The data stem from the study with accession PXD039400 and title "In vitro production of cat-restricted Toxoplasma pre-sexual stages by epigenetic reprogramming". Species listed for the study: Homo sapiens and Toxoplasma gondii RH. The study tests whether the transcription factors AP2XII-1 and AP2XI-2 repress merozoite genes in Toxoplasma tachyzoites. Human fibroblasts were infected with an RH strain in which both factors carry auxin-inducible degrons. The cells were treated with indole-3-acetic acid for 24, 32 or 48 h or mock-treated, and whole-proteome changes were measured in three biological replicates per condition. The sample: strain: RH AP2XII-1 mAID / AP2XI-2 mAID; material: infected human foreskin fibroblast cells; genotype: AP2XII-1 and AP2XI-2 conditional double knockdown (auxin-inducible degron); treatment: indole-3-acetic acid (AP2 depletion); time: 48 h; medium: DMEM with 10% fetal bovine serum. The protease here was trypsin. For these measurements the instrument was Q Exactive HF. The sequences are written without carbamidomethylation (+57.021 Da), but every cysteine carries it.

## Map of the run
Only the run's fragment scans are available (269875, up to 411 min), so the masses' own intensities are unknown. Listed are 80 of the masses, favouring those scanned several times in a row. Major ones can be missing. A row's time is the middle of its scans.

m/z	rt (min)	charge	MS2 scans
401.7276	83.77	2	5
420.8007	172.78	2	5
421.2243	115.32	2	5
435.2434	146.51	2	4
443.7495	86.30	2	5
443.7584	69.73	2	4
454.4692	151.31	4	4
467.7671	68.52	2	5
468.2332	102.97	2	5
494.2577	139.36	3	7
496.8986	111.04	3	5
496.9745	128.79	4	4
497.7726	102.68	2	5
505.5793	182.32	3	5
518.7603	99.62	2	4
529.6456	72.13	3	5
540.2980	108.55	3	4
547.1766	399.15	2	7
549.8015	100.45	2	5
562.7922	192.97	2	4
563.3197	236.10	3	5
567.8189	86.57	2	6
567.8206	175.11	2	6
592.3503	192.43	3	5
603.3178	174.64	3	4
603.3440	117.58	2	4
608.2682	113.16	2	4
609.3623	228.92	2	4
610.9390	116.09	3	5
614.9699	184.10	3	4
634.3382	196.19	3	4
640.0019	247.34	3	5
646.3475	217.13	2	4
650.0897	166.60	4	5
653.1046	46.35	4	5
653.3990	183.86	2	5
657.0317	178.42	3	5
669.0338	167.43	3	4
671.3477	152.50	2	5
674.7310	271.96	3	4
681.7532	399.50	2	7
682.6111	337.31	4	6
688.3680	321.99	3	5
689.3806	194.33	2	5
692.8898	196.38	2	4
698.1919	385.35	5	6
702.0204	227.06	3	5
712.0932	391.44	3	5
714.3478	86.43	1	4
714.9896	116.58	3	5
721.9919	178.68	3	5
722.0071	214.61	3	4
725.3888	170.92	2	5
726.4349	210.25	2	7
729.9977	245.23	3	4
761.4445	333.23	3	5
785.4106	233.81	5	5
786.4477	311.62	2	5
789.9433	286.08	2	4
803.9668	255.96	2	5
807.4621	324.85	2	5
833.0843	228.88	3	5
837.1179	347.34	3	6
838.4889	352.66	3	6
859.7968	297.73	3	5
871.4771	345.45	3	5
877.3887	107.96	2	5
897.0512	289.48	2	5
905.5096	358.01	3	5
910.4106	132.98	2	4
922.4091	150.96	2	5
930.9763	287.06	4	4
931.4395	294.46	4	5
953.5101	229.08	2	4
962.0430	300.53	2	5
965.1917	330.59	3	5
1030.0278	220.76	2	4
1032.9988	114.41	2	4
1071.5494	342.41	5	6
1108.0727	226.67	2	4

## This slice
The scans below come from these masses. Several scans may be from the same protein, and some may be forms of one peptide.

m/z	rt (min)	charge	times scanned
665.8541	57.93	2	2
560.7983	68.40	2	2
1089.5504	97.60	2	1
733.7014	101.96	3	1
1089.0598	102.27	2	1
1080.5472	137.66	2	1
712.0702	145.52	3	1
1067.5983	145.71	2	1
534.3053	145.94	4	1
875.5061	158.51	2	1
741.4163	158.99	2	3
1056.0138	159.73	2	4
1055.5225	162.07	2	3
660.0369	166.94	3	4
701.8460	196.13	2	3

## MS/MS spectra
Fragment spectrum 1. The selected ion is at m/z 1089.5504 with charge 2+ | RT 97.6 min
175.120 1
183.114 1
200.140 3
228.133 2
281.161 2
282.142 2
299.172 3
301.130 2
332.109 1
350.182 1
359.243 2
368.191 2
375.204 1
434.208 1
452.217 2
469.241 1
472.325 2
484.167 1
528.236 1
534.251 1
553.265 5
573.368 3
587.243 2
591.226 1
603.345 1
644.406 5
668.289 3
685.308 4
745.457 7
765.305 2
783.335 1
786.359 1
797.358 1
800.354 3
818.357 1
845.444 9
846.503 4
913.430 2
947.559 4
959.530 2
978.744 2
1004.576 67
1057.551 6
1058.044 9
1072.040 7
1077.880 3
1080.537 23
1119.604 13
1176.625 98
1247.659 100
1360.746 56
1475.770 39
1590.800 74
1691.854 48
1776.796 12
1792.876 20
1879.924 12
Candidate sequences:
1. QVASTTN(deam)DIAGDGTTTATLLAR | 0.99
From: Heat shock protein 60 (BN1205_004250, B9PPQ1, Toxoplasma gondii)
Fragment annotation: {"y1": 175.120, "a2": 200.140, "b2": 228.133, "b3-18": 281.161, "b3-17": 282.142, "b3": 299.172, "int(TN(deam)D)": 332.109, "y3": 359.243, "b4-18": 368.191, "b5-18": 469.241, "y4": 472.325, "y5": 573.368, "y6": 644.406, "b7-18": 685.308, "y7": 745.457, "b8-18": 800.354, "b8": 818.357, "y8": 846.503, "b9-18": 913.430, "y9": 947.559, "y10": 1004.576, "precursor-18^2+": 1080.537, "y11": 1119.604, "y12": 1176.625, "y13": 1247.659, "y14": 1360.746, "y15": 1475.770, "y16": 1590.800, "y17": 1691.854, "y18": 1792.876, "y19": 1879.924}

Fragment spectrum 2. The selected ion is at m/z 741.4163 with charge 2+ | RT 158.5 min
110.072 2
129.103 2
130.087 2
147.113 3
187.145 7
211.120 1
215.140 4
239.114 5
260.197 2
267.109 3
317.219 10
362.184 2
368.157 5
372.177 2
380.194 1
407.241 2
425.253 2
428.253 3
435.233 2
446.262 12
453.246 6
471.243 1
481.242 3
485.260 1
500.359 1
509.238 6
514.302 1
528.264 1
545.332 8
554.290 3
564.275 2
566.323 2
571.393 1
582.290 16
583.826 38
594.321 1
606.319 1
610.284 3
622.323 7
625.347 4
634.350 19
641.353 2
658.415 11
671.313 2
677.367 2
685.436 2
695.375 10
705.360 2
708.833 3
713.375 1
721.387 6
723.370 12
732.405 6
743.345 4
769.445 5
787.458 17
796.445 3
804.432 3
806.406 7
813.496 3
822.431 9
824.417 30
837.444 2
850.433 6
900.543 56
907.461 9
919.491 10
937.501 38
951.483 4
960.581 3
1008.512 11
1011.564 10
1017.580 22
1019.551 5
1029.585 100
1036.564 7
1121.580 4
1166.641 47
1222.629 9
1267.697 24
Candidate sequences:
1. TLTHELELVEGLK | 0.99
From: Heat shock protein 60 (BN1205_004250, B9PPQ1, Toxoplasma gondii)
Fragment annotation: {"imm H": 110.072, "y1-18": 129.103, "y1-17": 130.087, "y1": 147.113, "a2": 187.145, "int(TH-28)": 211.120, "b2": 215.140, "int(TH)": 239.114, "y2": 260.197, "int(HE)": 267.109, "y3": 317.219, "int(HEL-18)": 362.184, "int(THE)": 368.157, "int(ELE)": 372.177, "int(HEL)": 380.194, "a4": 425.253, "y4-18": 428.253, "b4-18": 435.233, "y4": 446.262, "b4": 453.246, "int(ELVE)": 471.243, "int(LTHE)": 481.242, "int(ELEL)": 485.260, "int(HELE)": 509.238, "y5": 545.332, "a5": 554.290, "b5-18": 564.275, "b5": 582.290, "y10^2+": 583.826, "y11-18^2+": 625.347, "y11^2+": 634.350, "y6": 658.415, "b6-18": 677.367, "b6": 695.375, "precursor-18^2+": 732.405, "y7-18": 769.445, "y7": 787.458, "b7-18": 806.406, "b7": 824.417, "y8": 900.543, "b8-18": 919.491, "b8": 937.501, "y9": 1029.585, "b9": 1036.564, "y10": 1166.641, "b11": 1222.629, "y11": 1267.697}
Another precursor seems to contribute: LGEYGFQNALIVR (2+), giving y4 500.359, y5 571.393, y6 685.436, y7 813.496, y9 1017.580

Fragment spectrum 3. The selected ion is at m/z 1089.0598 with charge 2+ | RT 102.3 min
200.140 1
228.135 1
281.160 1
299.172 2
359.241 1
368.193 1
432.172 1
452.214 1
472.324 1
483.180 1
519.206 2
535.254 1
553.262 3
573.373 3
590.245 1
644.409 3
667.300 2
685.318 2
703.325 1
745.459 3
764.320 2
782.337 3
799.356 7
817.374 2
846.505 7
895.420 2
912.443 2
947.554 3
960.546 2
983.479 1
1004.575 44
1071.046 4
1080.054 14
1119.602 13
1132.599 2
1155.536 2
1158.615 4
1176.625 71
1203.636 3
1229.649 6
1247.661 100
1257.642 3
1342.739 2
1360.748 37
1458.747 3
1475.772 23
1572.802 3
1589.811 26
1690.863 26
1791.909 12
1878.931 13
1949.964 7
Relative to scan 1, the neutral mass is about 0.98 Da lighter. Recurring here: scan 1's y8, y9, y10, y11, y12, y13, y14 and y15. Moved by the same mass: that scan's b8 to 817.374, y16 to 1589.811, y17 to 1690.863, y18 to 1791.909, y19 to 1878.931.
Candidate sequences:
1. QVASTTNDIAGDGTTTATLLAR | 0.99
From: Heat shock protein 60 (BN1205_004250, B9PPQ1, Toxoplasma gondii)
Fragment annotation: {"a2": 200.140, "b2": 228.135, "b3-18": 281.160, "b3": 299.172, "y3": 359.241, "b4-18": 368.193, "int(TTND)": 432.172, "y4": 472.324, "y5": 573.373, "y6": 644.409, "b7-17": 685.318, "y7": 745.459, "b8-18": 799.356, "b8": 817.374, "y8": 846.505, "b9-18": 912.443, "y9": 947.554, "b10-18": 983.479, "y10": 1004.575, "precursor-18^2+": 1080.054, "y11": 1119.602, "b12-18": 1155.536, "y12-18": 1158.615, "y12": 1176.625, "y13-18": 1229.649, "y13": 1247.661, "y14-18": 1342.739, "y14": 1360.748, "y15-17": 1458.747, "y15": 1475.772, "y16-17": 1572.802, "y16": 1589.811, "y17": 1690.863, "y18": 1791.909, "y19": 1878.931, "y20": 1949.964}

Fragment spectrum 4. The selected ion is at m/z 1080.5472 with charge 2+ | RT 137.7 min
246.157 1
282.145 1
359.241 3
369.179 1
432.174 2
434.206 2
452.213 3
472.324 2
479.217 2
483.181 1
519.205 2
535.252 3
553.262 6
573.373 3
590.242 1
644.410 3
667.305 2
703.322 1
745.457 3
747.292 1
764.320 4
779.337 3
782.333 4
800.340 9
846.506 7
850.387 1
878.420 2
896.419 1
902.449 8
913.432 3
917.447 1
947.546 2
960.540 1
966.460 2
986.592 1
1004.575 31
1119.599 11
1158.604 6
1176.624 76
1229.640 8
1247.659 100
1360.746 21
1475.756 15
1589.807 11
Relative to scan 3, this peptide measures about 17.03 Da lighter. The peaks in common include that scan's y8, y9, y10, y11, y12, y13, y14 and y16. Shifted by that mass: scan 3's b3 to 282.145, b8 to 800.340.
Candidate sequences:
1. (pyro)-QVASTTNDIAGDGTTTATLLAR | 0.99
From: Heat shock protein 60 (BN1205_004250, B9PPQ1, Toxoplasma gondii)
Fragment annotation: {"y2": 246.157, "b3": 282.145, "y3": 359.241, "b4": 369.179, "int(TTND)": 432.174, "b5-18": 452.213, "y4": 472.324, "b6-18": 553.262, "y5": 573.373, "y6": 644.410, "b7-18": 667.305, "y7": 745.457, "b8-18": 782.333, "b8": 800.340, "y8": 846.506, "b9": 913.432, "y9": 947.546, "b10-18": 966.460, "y10": 1004.575, "y11": 1119.599, "y12-18": 1158.604, "y12": 1176.624, "y13-18": 1229.640, "y13": 1247.659, "y14": 1360.746, "y16": 1589.807}

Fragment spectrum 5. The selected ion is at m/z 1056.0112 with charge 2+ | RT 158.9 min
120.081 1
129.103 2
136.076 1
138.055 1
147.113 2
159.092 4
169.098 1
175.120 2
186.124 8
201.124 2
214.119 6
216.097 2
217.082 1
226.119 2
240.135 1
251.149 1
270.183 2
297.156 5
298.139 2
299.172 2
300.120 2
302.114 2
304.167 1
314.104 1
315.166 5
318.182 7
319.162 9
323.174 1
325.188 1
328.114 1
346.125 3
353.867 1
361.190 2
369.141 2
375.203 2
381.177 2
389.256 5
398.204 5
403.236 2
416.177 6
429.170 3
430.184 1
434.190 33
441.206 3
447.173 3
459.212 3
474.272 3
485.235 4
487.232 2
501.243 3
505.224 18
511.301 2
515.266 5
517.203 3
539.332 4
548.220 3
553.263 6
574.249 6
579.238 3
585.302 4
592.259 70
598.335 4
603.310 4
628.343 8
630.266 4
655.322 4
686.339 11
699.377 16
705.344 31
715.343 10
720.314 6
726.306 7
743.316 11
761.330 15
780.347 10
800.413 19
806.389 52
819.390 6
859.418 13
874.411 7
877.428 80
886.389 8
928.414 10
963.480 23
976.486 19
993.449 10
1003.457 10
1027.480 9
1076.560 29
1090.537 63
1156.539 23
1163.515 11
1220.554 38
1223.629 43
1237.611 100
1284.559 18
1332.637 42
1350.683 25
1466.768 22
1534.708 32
Candidate sequences:
1. NVTTSEEIFNVATISAN(deam)GDK | 0.99
From: Heat shock protein 60 (BN1205_004250, B9PPQ1, Toxoplasma gondii)
Fragment annotation: {"imm F": 120.081, "y1-18": 129.103, "y1": 147.113, "a2": 186.124, "int(VT)": 201.124, "b2": 214.119, "int(SE)": 217.082, "b3-18": 297.156, "b3-17": 298.139, "b3": 315.166, "y3": 319.162, "int(SEE-18)": 328.114, "int(SEE)": 346.125, "int(FNV)": 361.190, "int(IFN)": 375.203, "b4-18": 398.204, "y4-18": 416.177, "y4": 434.190, "int(TSEE)": 447.173, "int(IFNV)": 474.272, "b5-18": 485.235, "y5": 505.224, "y6-18": 574.249, "y6": 592.259, "y7": 705.344, "b7-18": 743.316, "b7": 761.330, "y8": 806.389, "y9-18": 859.418, "b8": 874.411, "y9": 877.428, "y10": 976.486, "b9-18": 1003.457, "y11": 1090.537, "y12": 1237.611, "y13": 1350.683}

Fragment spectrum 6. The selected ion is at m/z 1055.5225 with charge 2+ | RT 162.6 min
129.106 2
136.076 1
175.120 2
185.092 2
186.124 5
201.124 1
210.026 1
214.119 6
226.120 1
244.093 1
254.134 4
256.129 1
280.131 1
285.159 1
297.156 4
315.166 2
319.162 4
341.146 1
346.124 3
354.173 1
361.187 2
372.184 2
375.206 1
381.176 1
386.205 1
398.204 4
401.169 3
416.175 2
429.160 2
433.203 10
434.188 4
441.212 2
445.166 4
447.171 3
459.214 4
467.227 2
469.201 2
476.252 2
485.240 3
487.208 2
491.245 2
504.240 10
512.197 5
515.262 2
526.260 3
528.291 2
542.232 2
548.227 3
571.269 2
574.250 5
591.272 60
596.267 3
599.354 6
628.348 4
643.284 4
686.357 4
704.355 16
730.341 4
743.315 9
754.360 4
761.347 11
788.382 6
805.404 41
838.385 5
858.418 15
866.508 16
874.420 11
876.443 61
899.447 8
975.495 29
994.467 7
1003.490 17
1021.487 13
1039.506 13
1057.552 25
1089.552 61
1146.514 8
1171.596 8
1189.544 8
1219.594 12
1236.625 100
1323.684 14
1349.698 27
Relative to scan 5, the neutral mass is about 0.98 Da lighter. Recurring here: that scan's b2, b3, b8 and y3. Shifted by that mass: scan 5's y4 to 433.203, y5 to 504.240, y6 to 591.272, y7 to 704.355, y8 to 805.404.
Candidate sequences:
1. NVTTSEEIFNVATISANGDK | 0.99
From: Heat shock protein 60 (BN1205_004250, B9PPQ1, Toxoplasma gondii)
Fragment annotation: {"a2": 186.124, "int(VT)": 201.124, "b2": 214.119, "b3-18": 297.156, "b3": 315.166, "y3": 319.162, "int(SEE)": 346.124, "int(FNV)": 361.187, "int(NVAT)": 386.205, "b4-18": 398.204, "y4-17": 416.175, "y4": 433.203, "int(TSEE)": 447.171, "b5-18": 485.240, "y5-17": 487.208, "y5": 504.240, "y6-17": 574.250, "y6": 591.272, "y7": 704.355, "b7-18": 743.315, "y8-17": 788.382, "y8": 805.404, "y9-18": 858.418, "b8": 874.420, "y9": 876.443, "b9": 1021.487, "y11": 1089.552, "y12-17": 1219.594, "y12": 1236.625, "y13": 1349.698}

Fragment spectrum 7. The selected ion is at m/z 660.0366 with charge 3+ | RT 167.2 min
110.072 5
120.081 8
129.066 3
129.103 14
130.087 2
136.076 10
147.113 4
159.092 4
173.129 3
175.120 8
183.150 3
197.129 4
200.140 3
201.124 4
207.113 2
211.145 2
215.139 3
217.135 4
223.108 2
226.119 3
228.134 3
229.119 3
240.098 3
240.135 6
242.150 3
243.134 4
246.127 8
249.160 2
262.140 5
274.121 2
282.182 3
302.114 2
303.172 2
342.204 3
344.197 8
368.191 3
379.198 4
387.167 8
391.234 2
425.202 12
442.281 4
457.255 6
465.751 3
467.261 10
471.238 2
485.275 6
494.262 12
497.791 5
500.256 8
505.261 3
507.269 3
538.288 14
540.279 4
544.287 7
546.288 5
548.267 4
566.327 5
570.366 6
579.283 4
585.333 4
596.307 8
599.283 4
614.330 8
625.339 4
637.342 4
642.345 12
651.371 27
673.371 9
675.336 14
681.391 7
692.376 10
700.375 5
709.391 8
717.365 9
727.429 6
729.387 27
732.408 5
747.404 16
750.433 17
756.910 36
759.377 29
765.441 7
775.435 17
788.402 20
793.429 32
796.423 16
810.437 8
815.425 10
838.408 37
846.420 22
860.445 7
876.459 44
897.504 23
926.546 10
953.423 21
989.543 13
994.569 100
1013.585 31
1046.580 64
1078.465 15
Candidate sequences:
1. EQKVELEKPFVLLYDK | 0.99
From: Heat shock protein 60 (BN1205_004250, B9PPQ1, Toxoplasma gondii)
Fragment annotation: {"imm F": 120.081, "y1-18": 129.103, "y1-17": 130.087, "imm Y": 136.076, "y1": 147.113, "b2-18": 240.098, "y2": 262.140, "int(VEL)": 342.204, "int(PFV)": 344.197, "b3-18": 368.191, "y3": 425.202, "b4-18": 467.261, "b4": 485.275, "y8^2+": 497.791, "y4": 538.288, "int(PFVLL)": 570.366, "b5-18": 596.307, "y5": 651.371, "b6-18": 709.391, "y12^2+": 747.404, "y6": 750.433, "y7": 897.504, "precursor^2+": 989.543, "y8": 994.569}

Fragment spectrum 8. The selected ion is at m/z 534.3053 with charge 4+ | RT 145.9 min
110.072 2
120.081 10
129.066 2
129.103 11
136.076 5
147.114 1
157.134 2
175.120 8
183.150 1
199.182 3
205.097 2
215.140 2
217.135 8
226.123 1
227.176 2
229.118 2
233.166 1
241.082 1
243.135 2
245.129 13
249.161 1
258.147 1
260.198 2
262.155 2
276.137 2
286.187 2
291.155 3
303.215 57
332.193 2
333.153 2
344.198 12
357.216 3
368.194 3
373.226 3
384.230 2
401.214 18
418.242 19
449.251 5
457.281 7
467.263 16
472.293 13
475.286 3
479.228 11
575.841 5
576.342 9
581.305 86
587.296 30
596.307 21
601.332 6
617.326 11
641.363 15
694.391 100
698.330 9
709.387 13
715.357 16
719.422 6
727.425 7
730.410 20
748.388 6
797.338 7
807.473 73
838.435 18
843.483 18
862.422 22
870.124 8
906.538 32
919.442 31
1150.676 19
Relative to scan 7, this peptide measures about 156.10 Da heavier. Moved by the same mass: that scan's y1 to 303.215 (y2 here), y2 to 418.242 (y3 here), y3 to 581.305 (y4 here), y4 to 694.391 (y5 here), y5 to 807.473 (y6 here).
Candidate sequences:
1. EQKVELEKPFVLLYDKR | 0.99
From: Heat shock protein 60 (BN1205_004250, B9PPQ1, Toxoplasma gondii)
Fragment annotation: {"imm F": 120.081, "imm Y": 136.076, "y1": 175.120, "int(LL-28)": 199.182, "int(PF-28)": 217.135, "int(LL)": 227.176, "int(VE)": 229.118, "b2-17": 241.082, "b4^2+": 243.135, "int(PF)": 245.129, "int(EK)": 258.147, "y2-17": 286.187, "y4^2+": 291.155, "y2": 303.215, "int(PFV)": 344.198, "int(KVE)": 357.216, "b3-18": 368.194, "int(KPF)": 373.226, "y9^3+": 384.230, "y3-17": 401.214, "y3": 418.242, "int(PFVL)": 457.281, "b4-18": 467.263, "int(KPFV)": 472.293, "y9^2+": 575.841, "y4": 581.305, "b5-18": 596.307, "y5": 694.391, "b6-18": 709.387, "y6": 807.473, "b7-18": 838.435, "y7": 906.538, "y9": 1150.676}

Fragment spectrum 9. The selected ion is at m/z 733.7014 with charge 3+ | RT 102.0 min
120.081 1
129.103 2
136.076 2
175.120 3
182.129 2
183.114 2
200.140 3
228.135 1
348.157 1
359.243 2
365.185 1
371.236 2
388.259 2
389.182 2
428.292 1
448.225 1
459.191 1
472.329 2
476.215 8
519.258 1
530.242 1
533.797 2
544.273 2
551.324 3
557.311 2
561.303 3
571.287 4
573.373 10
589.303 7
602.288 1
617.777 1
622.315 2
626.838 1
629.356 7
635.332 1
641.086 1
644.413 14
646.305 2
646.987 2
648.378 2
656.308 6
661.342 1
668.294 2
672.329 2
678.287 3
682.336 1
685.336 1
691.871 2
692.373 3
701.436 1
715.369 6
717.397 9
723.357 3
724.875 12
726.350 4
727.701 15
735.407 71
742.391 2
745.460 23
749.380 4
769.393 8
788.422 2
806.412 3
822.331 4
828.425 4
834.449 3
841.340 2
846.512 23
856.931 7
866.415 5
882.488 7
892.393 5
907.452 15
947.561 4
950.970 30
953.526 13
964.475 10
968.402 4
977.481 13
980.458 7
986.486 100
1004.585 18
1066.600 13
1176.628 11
Relative to scan 3, this peptide measures about 21.98 Da heavier. Recurring here: scan 3's y3, y4, y5, y6, y7, y8, y9 and y10.
Candidate sequences:
1. QVASTTNDIAGDGTTTATLLAR with a sodium ion in place of a proton (+21.982 Da) (unlocalised) | 0.90
From: Heat shock protein 60 (BN1205_004250, B9PPQ1, Toxoplasma gondii)
Fragment annotation: {"y1": 175.120, "a2": 200.140, "b2": 228.135, "y3": 359.243, "y4": 472.329, "y11^2+": 571.287, "y5": 573.373, "y13^2+": 635.332, "y6": 644.413, "y14^2+": 691.871, "precursor-18^3+": 727.701, "y7": 745.460, "y15^2+": 749.380, "y16^2+": 806.412, "y8": 846.512, "y17^2+": 856.931, "y18^2+": 907.452, "y9": 947.561, "y19^2+": 950.970, "y20-18^2+": 977.481, "y20^2+": 986.486, "y10": 1004.585}

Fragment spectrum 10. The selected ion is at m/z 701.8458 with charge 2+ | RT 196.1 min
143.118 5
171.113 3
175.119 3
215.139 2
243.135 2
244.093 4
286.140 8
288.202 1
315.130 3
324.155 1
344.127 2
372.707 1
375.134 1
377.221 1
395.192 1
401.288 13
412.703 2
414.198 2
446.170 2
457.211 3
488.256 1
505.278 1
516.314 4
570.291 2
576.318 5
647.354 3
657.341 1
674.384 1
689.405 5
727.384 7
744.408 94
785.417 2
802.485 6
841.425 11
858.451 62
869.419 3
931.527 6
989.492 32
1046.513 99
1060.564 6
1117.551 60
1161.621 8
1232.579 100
Candidate sequences:
1. AVDAGMNPMDLLR | 0.99
From: Heat shock protein 60 (BN1205_004250, B9PPQ1, Toxoplasma gondii)
Fragment annotation: {"a2": 143.118, "b2": 171.113, "y1": 175.119, "int(DAG)": 244.093, "b3": 286.140, "y2": 288.202, "int(PMD)": 344.127, "y6^2+": 372.707, "int(DAGM)": 375.134, "y3": 401.288, "b5": 414.198, "int(PMDL)": 457.211, "y4": 516.314, "y5": 647.354, "y6-17": 727.384, "y6": 744.408, "y7-17": 841.425, "y7": 858.451, "y8": 989.492, "y9": 1046.513, "y10": 1117.551, "y11": 1232.579}

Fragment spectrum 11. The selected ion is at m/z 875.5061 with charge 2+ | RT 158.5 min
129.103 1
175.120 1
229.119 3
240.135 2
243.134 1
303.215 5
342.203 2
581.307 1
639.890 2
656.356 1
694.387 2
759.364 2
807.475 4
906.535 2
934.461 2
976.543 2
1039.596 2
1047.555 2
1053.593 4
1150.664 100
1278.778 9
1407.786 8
Candidate sequences:
1. VELEKPFVLLYDKR via the M+1 peak | 0.99
From: Heat shock protein 60 (BN1205_004250, B9PPQ1, Toxoplasma gondii)
Fragment annotation: {"y1": 175.120, "b2": 229.119, "int(EL)": 243.134, "y2": 303.215, "b3": 342.203, "y4": 581.307, "y10^2+": 639.890, "y5": 694.387, "y6": 807.475, "y7": 906.535, "y8": 1053.593, "y9": 1150.664, "y10": 1278.778, "y11": 1407.786}

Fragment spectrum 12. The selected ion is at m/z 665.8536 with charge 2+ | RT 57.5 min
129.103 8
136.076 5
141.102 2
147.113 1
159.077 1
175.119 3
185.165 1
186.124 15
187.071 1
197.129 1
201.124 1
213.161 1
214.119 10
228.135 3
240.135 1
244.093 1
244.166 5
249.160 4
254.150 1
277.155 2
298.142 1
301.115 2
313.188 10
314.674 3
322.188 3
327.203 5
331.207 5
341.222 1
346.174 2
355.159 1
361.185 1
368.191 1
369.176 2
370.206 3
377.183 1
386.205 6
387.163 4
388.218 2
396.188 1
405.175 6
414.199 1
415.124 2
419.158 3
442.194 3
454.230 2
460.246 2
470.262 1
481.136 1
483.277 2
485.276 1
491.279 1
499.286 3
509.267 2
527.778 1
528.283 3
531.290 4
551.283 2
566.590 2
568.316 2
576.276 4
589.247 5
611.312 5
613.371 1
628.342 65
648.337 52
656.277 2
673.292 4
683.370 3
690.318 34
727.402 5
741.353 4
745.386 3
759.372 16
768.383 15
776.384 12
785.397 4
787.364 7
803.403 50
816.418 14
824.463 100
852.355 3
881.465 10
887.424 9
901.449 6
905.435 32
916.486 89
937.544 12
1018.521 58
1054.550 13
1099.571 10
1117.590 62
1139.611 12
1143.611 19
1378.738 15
Candidate sequences:
1. NVVIEQPYGSPK | 0.99
From: Heat shock protein 60 (BN1205_004250, B9PPQ1, Toxoplasma gondii)
Fragment annotation: {"y1-18": 129.103, "imm Y": 136.076, "y1": 147.113, "a2": 186.124, "b2": 214.119, "y2": 244.166, "b3": 313.188, "int(EQP)": 355.159, "y4-18": 370.206, "y4": 388.218, "int(PYGS)": 405.175, "int(VIEQ)": 470.262, "y5": 551.283, "y6": 648.337, "b6": 683.370, "y7-17": 759.372, "y8-18": 887.424, "y8": 905.435, "y9": 1018.521, "y10-18": 1099.571, "y10": 1117.590}
Another precursor seems to contribute: GEGGILINSQGER (2+), giving y1 175.119, b2 187.071, b3 244.093, b4 301.115, y3 361.185, b5 414.199, y5 576.276, y6 690.318, y7 803.403, y8 916.486, y11 1143.611

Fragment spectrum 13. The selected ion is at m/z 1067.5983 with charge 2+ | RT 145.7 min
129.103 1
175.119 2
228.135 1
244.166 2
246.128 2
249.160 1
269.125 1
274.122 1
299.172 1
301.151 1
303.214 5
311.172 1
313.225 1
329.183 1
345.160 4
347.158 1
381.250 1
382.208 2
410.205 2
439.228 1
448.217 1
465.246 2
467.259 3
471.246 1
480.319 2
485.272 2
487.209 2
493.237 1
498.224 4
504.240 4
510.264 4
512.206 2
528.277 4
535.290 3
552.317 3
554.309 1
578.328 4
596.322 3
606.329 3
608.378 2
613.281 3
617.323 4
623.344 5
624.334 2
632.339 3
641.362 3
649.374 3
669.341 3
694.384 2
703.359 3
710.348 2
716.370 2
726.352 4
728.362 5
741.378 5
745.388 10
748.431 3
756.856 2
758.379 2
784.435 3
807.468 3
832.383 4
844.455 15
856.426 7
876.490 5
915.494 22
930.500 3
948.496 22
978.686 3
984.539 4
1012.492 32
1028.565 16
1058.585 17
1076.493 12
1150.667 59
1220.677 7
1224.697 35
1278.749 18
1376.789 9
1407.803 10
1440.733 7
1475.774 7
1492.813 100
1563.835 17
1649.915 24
Candidate sequences:
1. LGGLTQAPGNPVLAVQINQDK via the M+1 peak | 0.90
Fragment annotation: {"y1-18": 129.103, "b3": 228.135, "int(PGN)": 269.125, "int(AVQ)": 299.172, "int(TQA)": 301.151, "int(NPV)": 311.172, "int(GGLT)": 329.183, "int(PVLA)": 381.250, "int(PGNPV)": 465.246, "int(PVLAV)": 480.319, "y4-17": 487.209, "y4": 504.240, "b6-18": 552.317, "int(PGNPVL)": 578.328, "int(PVLAVQ)": 608.378, "y5": 617.323, "b7-18": 623.344, "b7-17": 624.334, "b7": 641.362, "y6-17": 728.362, "y6": 745.388, "y7": 844.455, "y8": 915.494, "y9": 1028.565, "precursor-17^2+": 1058.585, "y11": 1224.697, "y14-17": 1475.774, "y14": 1492.813, "y15": 1563.835}
Another precursor seems to contribute: EQKVELEKPFVLLYDKR (2+), giving y1 175.119, y2 303.214, b4 485.272, y6 807.468, b8 984.539, y9 1150.667, y11 1407.803

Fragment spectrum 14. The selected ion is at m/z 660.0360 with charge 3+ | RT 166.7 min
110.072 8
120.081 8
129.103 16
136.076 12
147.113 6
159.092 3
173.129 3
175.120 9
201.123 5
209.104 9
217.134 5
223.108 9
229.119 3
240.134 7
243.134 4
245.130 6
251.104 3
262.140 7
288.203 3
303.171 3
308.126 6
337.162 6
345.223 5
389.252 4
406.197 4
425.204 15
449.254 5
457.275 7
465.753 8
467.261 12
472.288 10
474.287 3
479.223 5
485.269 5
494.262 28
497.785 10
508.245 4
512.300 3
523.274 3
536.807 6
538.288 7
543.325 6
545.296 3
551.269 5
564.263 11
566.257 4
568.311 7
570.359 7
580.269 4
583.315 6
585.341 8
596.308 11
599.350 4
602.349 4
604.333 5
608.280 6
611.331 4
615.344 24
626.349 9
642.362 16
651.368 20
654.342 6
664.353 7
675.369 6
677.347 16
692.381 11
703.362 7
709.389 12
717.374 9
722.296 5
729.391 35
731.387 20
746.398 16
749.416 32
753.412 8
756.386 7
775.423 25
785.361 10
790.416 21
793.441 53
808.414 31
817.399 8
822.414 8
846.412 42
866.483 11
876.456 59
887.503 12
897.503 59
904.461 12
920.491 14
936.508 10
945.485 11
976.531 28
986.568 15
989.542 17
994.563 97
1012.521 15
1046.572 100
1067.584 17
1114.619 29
Same precursor as scan 7. The peaks in common include that scan's y1, y2, y3, y4, y5, y7, y8 and y8^2+.
Candidate sequences:
1. EQKVELEKPFVLLYDK | 0.99
From: Heat shock protein 60 (BN1205_004250, B9PPQ1, Toxoplasma gondii)
Fragment annotation: {"imm F": 120.081, "y1-18": 129.103, "imm Y": 136.076, "y1": 147.113, "y2": 262.140, "y3": 425.204, "y7^2+": 449.254, "a4": 457.275, "b4-18": 467.261, "int(KPFV)": 472.288, "b4": 485.269, "y8^2+": 497.785, "y4": 538.288, "b5-18": 596.308, "y10^2+": 626.349, "y5": 651.368, "b11^2+": 664.353, "b6-18": 709.389, "y7": 897.503, "y8-18": 976.531, "precursor^2+": 989.542, "y8": 994.563}

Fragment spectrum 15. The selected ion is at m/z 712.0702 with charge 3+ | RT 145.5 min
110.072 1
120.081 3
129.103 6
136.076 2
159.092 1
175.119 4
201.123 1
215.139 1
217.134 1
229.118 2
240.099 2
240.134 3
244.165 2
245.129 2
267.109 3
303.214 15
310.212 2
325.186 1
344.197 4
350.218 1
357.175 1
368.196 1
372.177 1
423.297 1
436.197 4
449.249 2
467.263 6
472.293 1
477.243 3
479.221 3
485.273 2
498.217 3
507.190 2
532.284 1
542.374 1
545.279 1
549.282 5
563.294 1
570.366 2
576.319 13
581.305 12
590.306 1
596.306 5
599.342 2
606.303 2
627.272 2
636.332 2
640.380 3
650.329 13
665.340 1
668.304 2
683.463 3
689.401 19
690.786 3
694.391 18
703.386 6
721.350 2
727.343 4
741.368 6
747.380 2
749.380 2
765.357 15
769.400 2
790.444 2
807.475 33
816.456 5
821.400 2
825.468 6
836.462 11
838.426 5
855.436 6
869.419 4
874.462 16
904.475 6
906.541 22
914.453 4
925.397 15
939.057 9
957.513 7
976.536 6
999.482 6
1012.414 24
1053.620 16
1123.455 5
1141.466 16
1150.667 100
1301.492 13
Same neutral mass as scan 8, in a different charge state and at about the same time. The peaks in common include that scan's y1, y2, y4, y5, y6, y7 and y9.
Candidate sequences:
1. EQKVELEKPFVLLYDKR | 0.99
From: Heat shock protein 60 (BN1205_004250, B9PPQ1, Toxoplasma gondii)
Fragment annotation: {"imm F": 120.081, "imm Y": 136.076, "y1": 175.119, "int(VE-28)": 201.123, "int(PF-28)": 217.134, "int(VE)": 229.118, "b2-18": 240.099, "int(PF)": 245.129, "y2": 303.214, "int(PFV)": 344.197, "b3-18": 368.196, "int(ELE)": 372.177, "b4-18": 467.263, "int(KPFV)": 472.293, "b4": 485.273, "y4-18": 563.294, "int(PFVLL)": 570.366, "y4": 581.305, "b5-18": 596.306, "y5": 694.391, "y6-17": 790.444, "y6": 807.475, "y13-18^2+": 816.456, "y13^2+": 825.468, "b7-18": 838.426, "y7": 906.541, "y15^2+": 939.057, "y8": 1053.620, "y9": 1150.667}
Another precursor seems to contribute: HEPLVLFCESCDTLTCR (3+), giving b2 267.109, y3 436.197, b4 477.243, y4 549.282, b5 576.319, y5 650.329, b6 689.401, y6 765.357, b7 836.462, y8 1012.414, y9 1141.466, y10 1301.492

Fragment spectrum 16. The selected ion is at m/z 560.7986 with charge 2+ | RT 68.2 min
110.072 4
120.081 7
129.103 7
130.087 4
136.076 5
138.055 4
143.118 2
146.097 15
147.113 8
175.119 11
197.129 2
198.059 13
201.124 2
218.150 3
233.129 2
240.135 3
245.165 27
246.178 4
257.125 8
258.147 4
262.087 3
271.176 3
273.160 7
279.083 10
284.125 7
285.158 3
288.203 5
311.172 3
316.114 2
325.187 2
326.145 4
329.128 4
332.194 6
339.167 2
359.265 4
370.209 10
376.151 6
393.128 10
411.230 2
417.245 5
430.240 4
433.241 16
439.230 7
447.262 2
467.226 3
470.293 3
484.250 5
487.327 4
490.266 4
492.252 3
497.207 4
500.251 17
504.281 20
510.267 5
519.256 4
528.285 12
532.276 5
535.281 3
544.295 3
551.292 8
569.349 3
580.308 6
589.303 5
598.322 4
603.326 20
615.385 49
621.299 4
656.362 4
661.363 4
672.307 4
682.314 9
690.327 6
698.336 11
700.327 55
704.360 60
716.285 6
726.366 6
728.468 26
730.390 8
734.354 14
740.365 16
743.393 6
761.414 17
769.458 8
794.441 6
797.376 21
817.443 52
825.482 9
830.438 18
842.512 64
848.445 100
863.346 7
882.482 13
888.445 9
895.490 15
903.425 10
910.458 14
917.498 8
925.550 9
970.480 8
Candidate sequences:
1. M(ox)MNLGAQLVK | 0.50
2. MM(ox)NLGAQLVK | 0.50
Positional isomers that this scan does not fully resolve.
From: Heat shock protein 60 (BN1205_004250, B9PPQ1, Toxoplasma gondii)
Fragment annotation under the best match: {"y1-18": 129.103, "y1-17": 130.087, "y1": 147.113, "y2": 246.178, "b2": 279.083, "b3-64": 329.128, "y3": 359.265, "b3": 393.128, "y4-17": 470.293, "y4": 487.327, "y6": 615.385, "b7-64": 698.336, "y7": 728.468, "y8-17": 825.482, "y8": 842.512}

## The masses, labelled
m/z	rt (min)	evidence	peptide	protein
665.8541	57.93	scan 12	NVVIEQPYGSPK	Heat shock protein 60 (B9PPQ1)
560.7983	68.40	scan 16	M(ox)MNLGAQLVK (site uncertain)	Heat shock protein 60 (B9PPQ1)
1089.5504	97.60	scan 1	QVASTTN(deam)DIAGDGTTTATLLAR	Heat shock protein 60 (B9PPQ1)
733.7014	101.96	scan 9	QVASTTNDIAGDGTTTATLLAR with a sodium ion in place of a proton (+21.982 Da) (unlocalised)	Heat shock protein 60 (B9PPQ1)
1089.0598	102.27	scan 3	QVASTTNDIAGDGTTTATLLAR	Heat shock protein 60 (B9PPQ1)
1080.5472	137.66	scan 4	(pyro)-QVASTTNDIAGDGTTTATLLAR	Heat shock protein 60 (B9PPQ1)
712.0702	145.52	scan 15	EQKVELEKPFVLLYDKR	Heat shock protein 60 (B9PPQ1)
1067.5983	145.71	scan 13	LGGLTQAPGNPVLAVQINQDK via the M+1 peak	-
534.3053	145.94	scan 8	EQKVELEKPFVLLYDKR	Heat shock protein 60 (B9PPQ1)
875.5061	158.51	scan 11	VELEKPFVLLYDKR via the M+1 peak	Heat shock protein 60 (B9PPQ1)
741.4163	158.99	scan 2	TLTHELELVEGLK	Heat shock protein 60 (B9PPQ1)
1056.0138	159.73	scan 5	NVTTSEEIFNVATISAN(deam)GDK	Heat shock protein 60 (B9PPQ1)
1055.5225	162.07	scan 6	NVTTSEEIFNVATISANGDK	Heat shock protein 60 (B9PPQ1)
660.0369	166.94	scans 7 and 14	EQKVELEKPFVLLYDK	Heat shock protein 60 (B9PPQ1)
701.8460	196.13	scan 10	AVDAGMNPMDLLR	Heat shock protein 60 (B9PPQ1)

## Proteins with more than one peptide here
- Scans 1, 2, 3, 4, 5, 6, 7, 8, 9, 10, 11, 12, 14, 15 and 16: 9 peptides of Heat shock protein 60 (BN1205_004250, B9PPQ1, Toxoplasma gondii). These scans cover residues 59-70, 88-119, 128-140, 159-178, 204-216 and 232-248 of its 575 residues.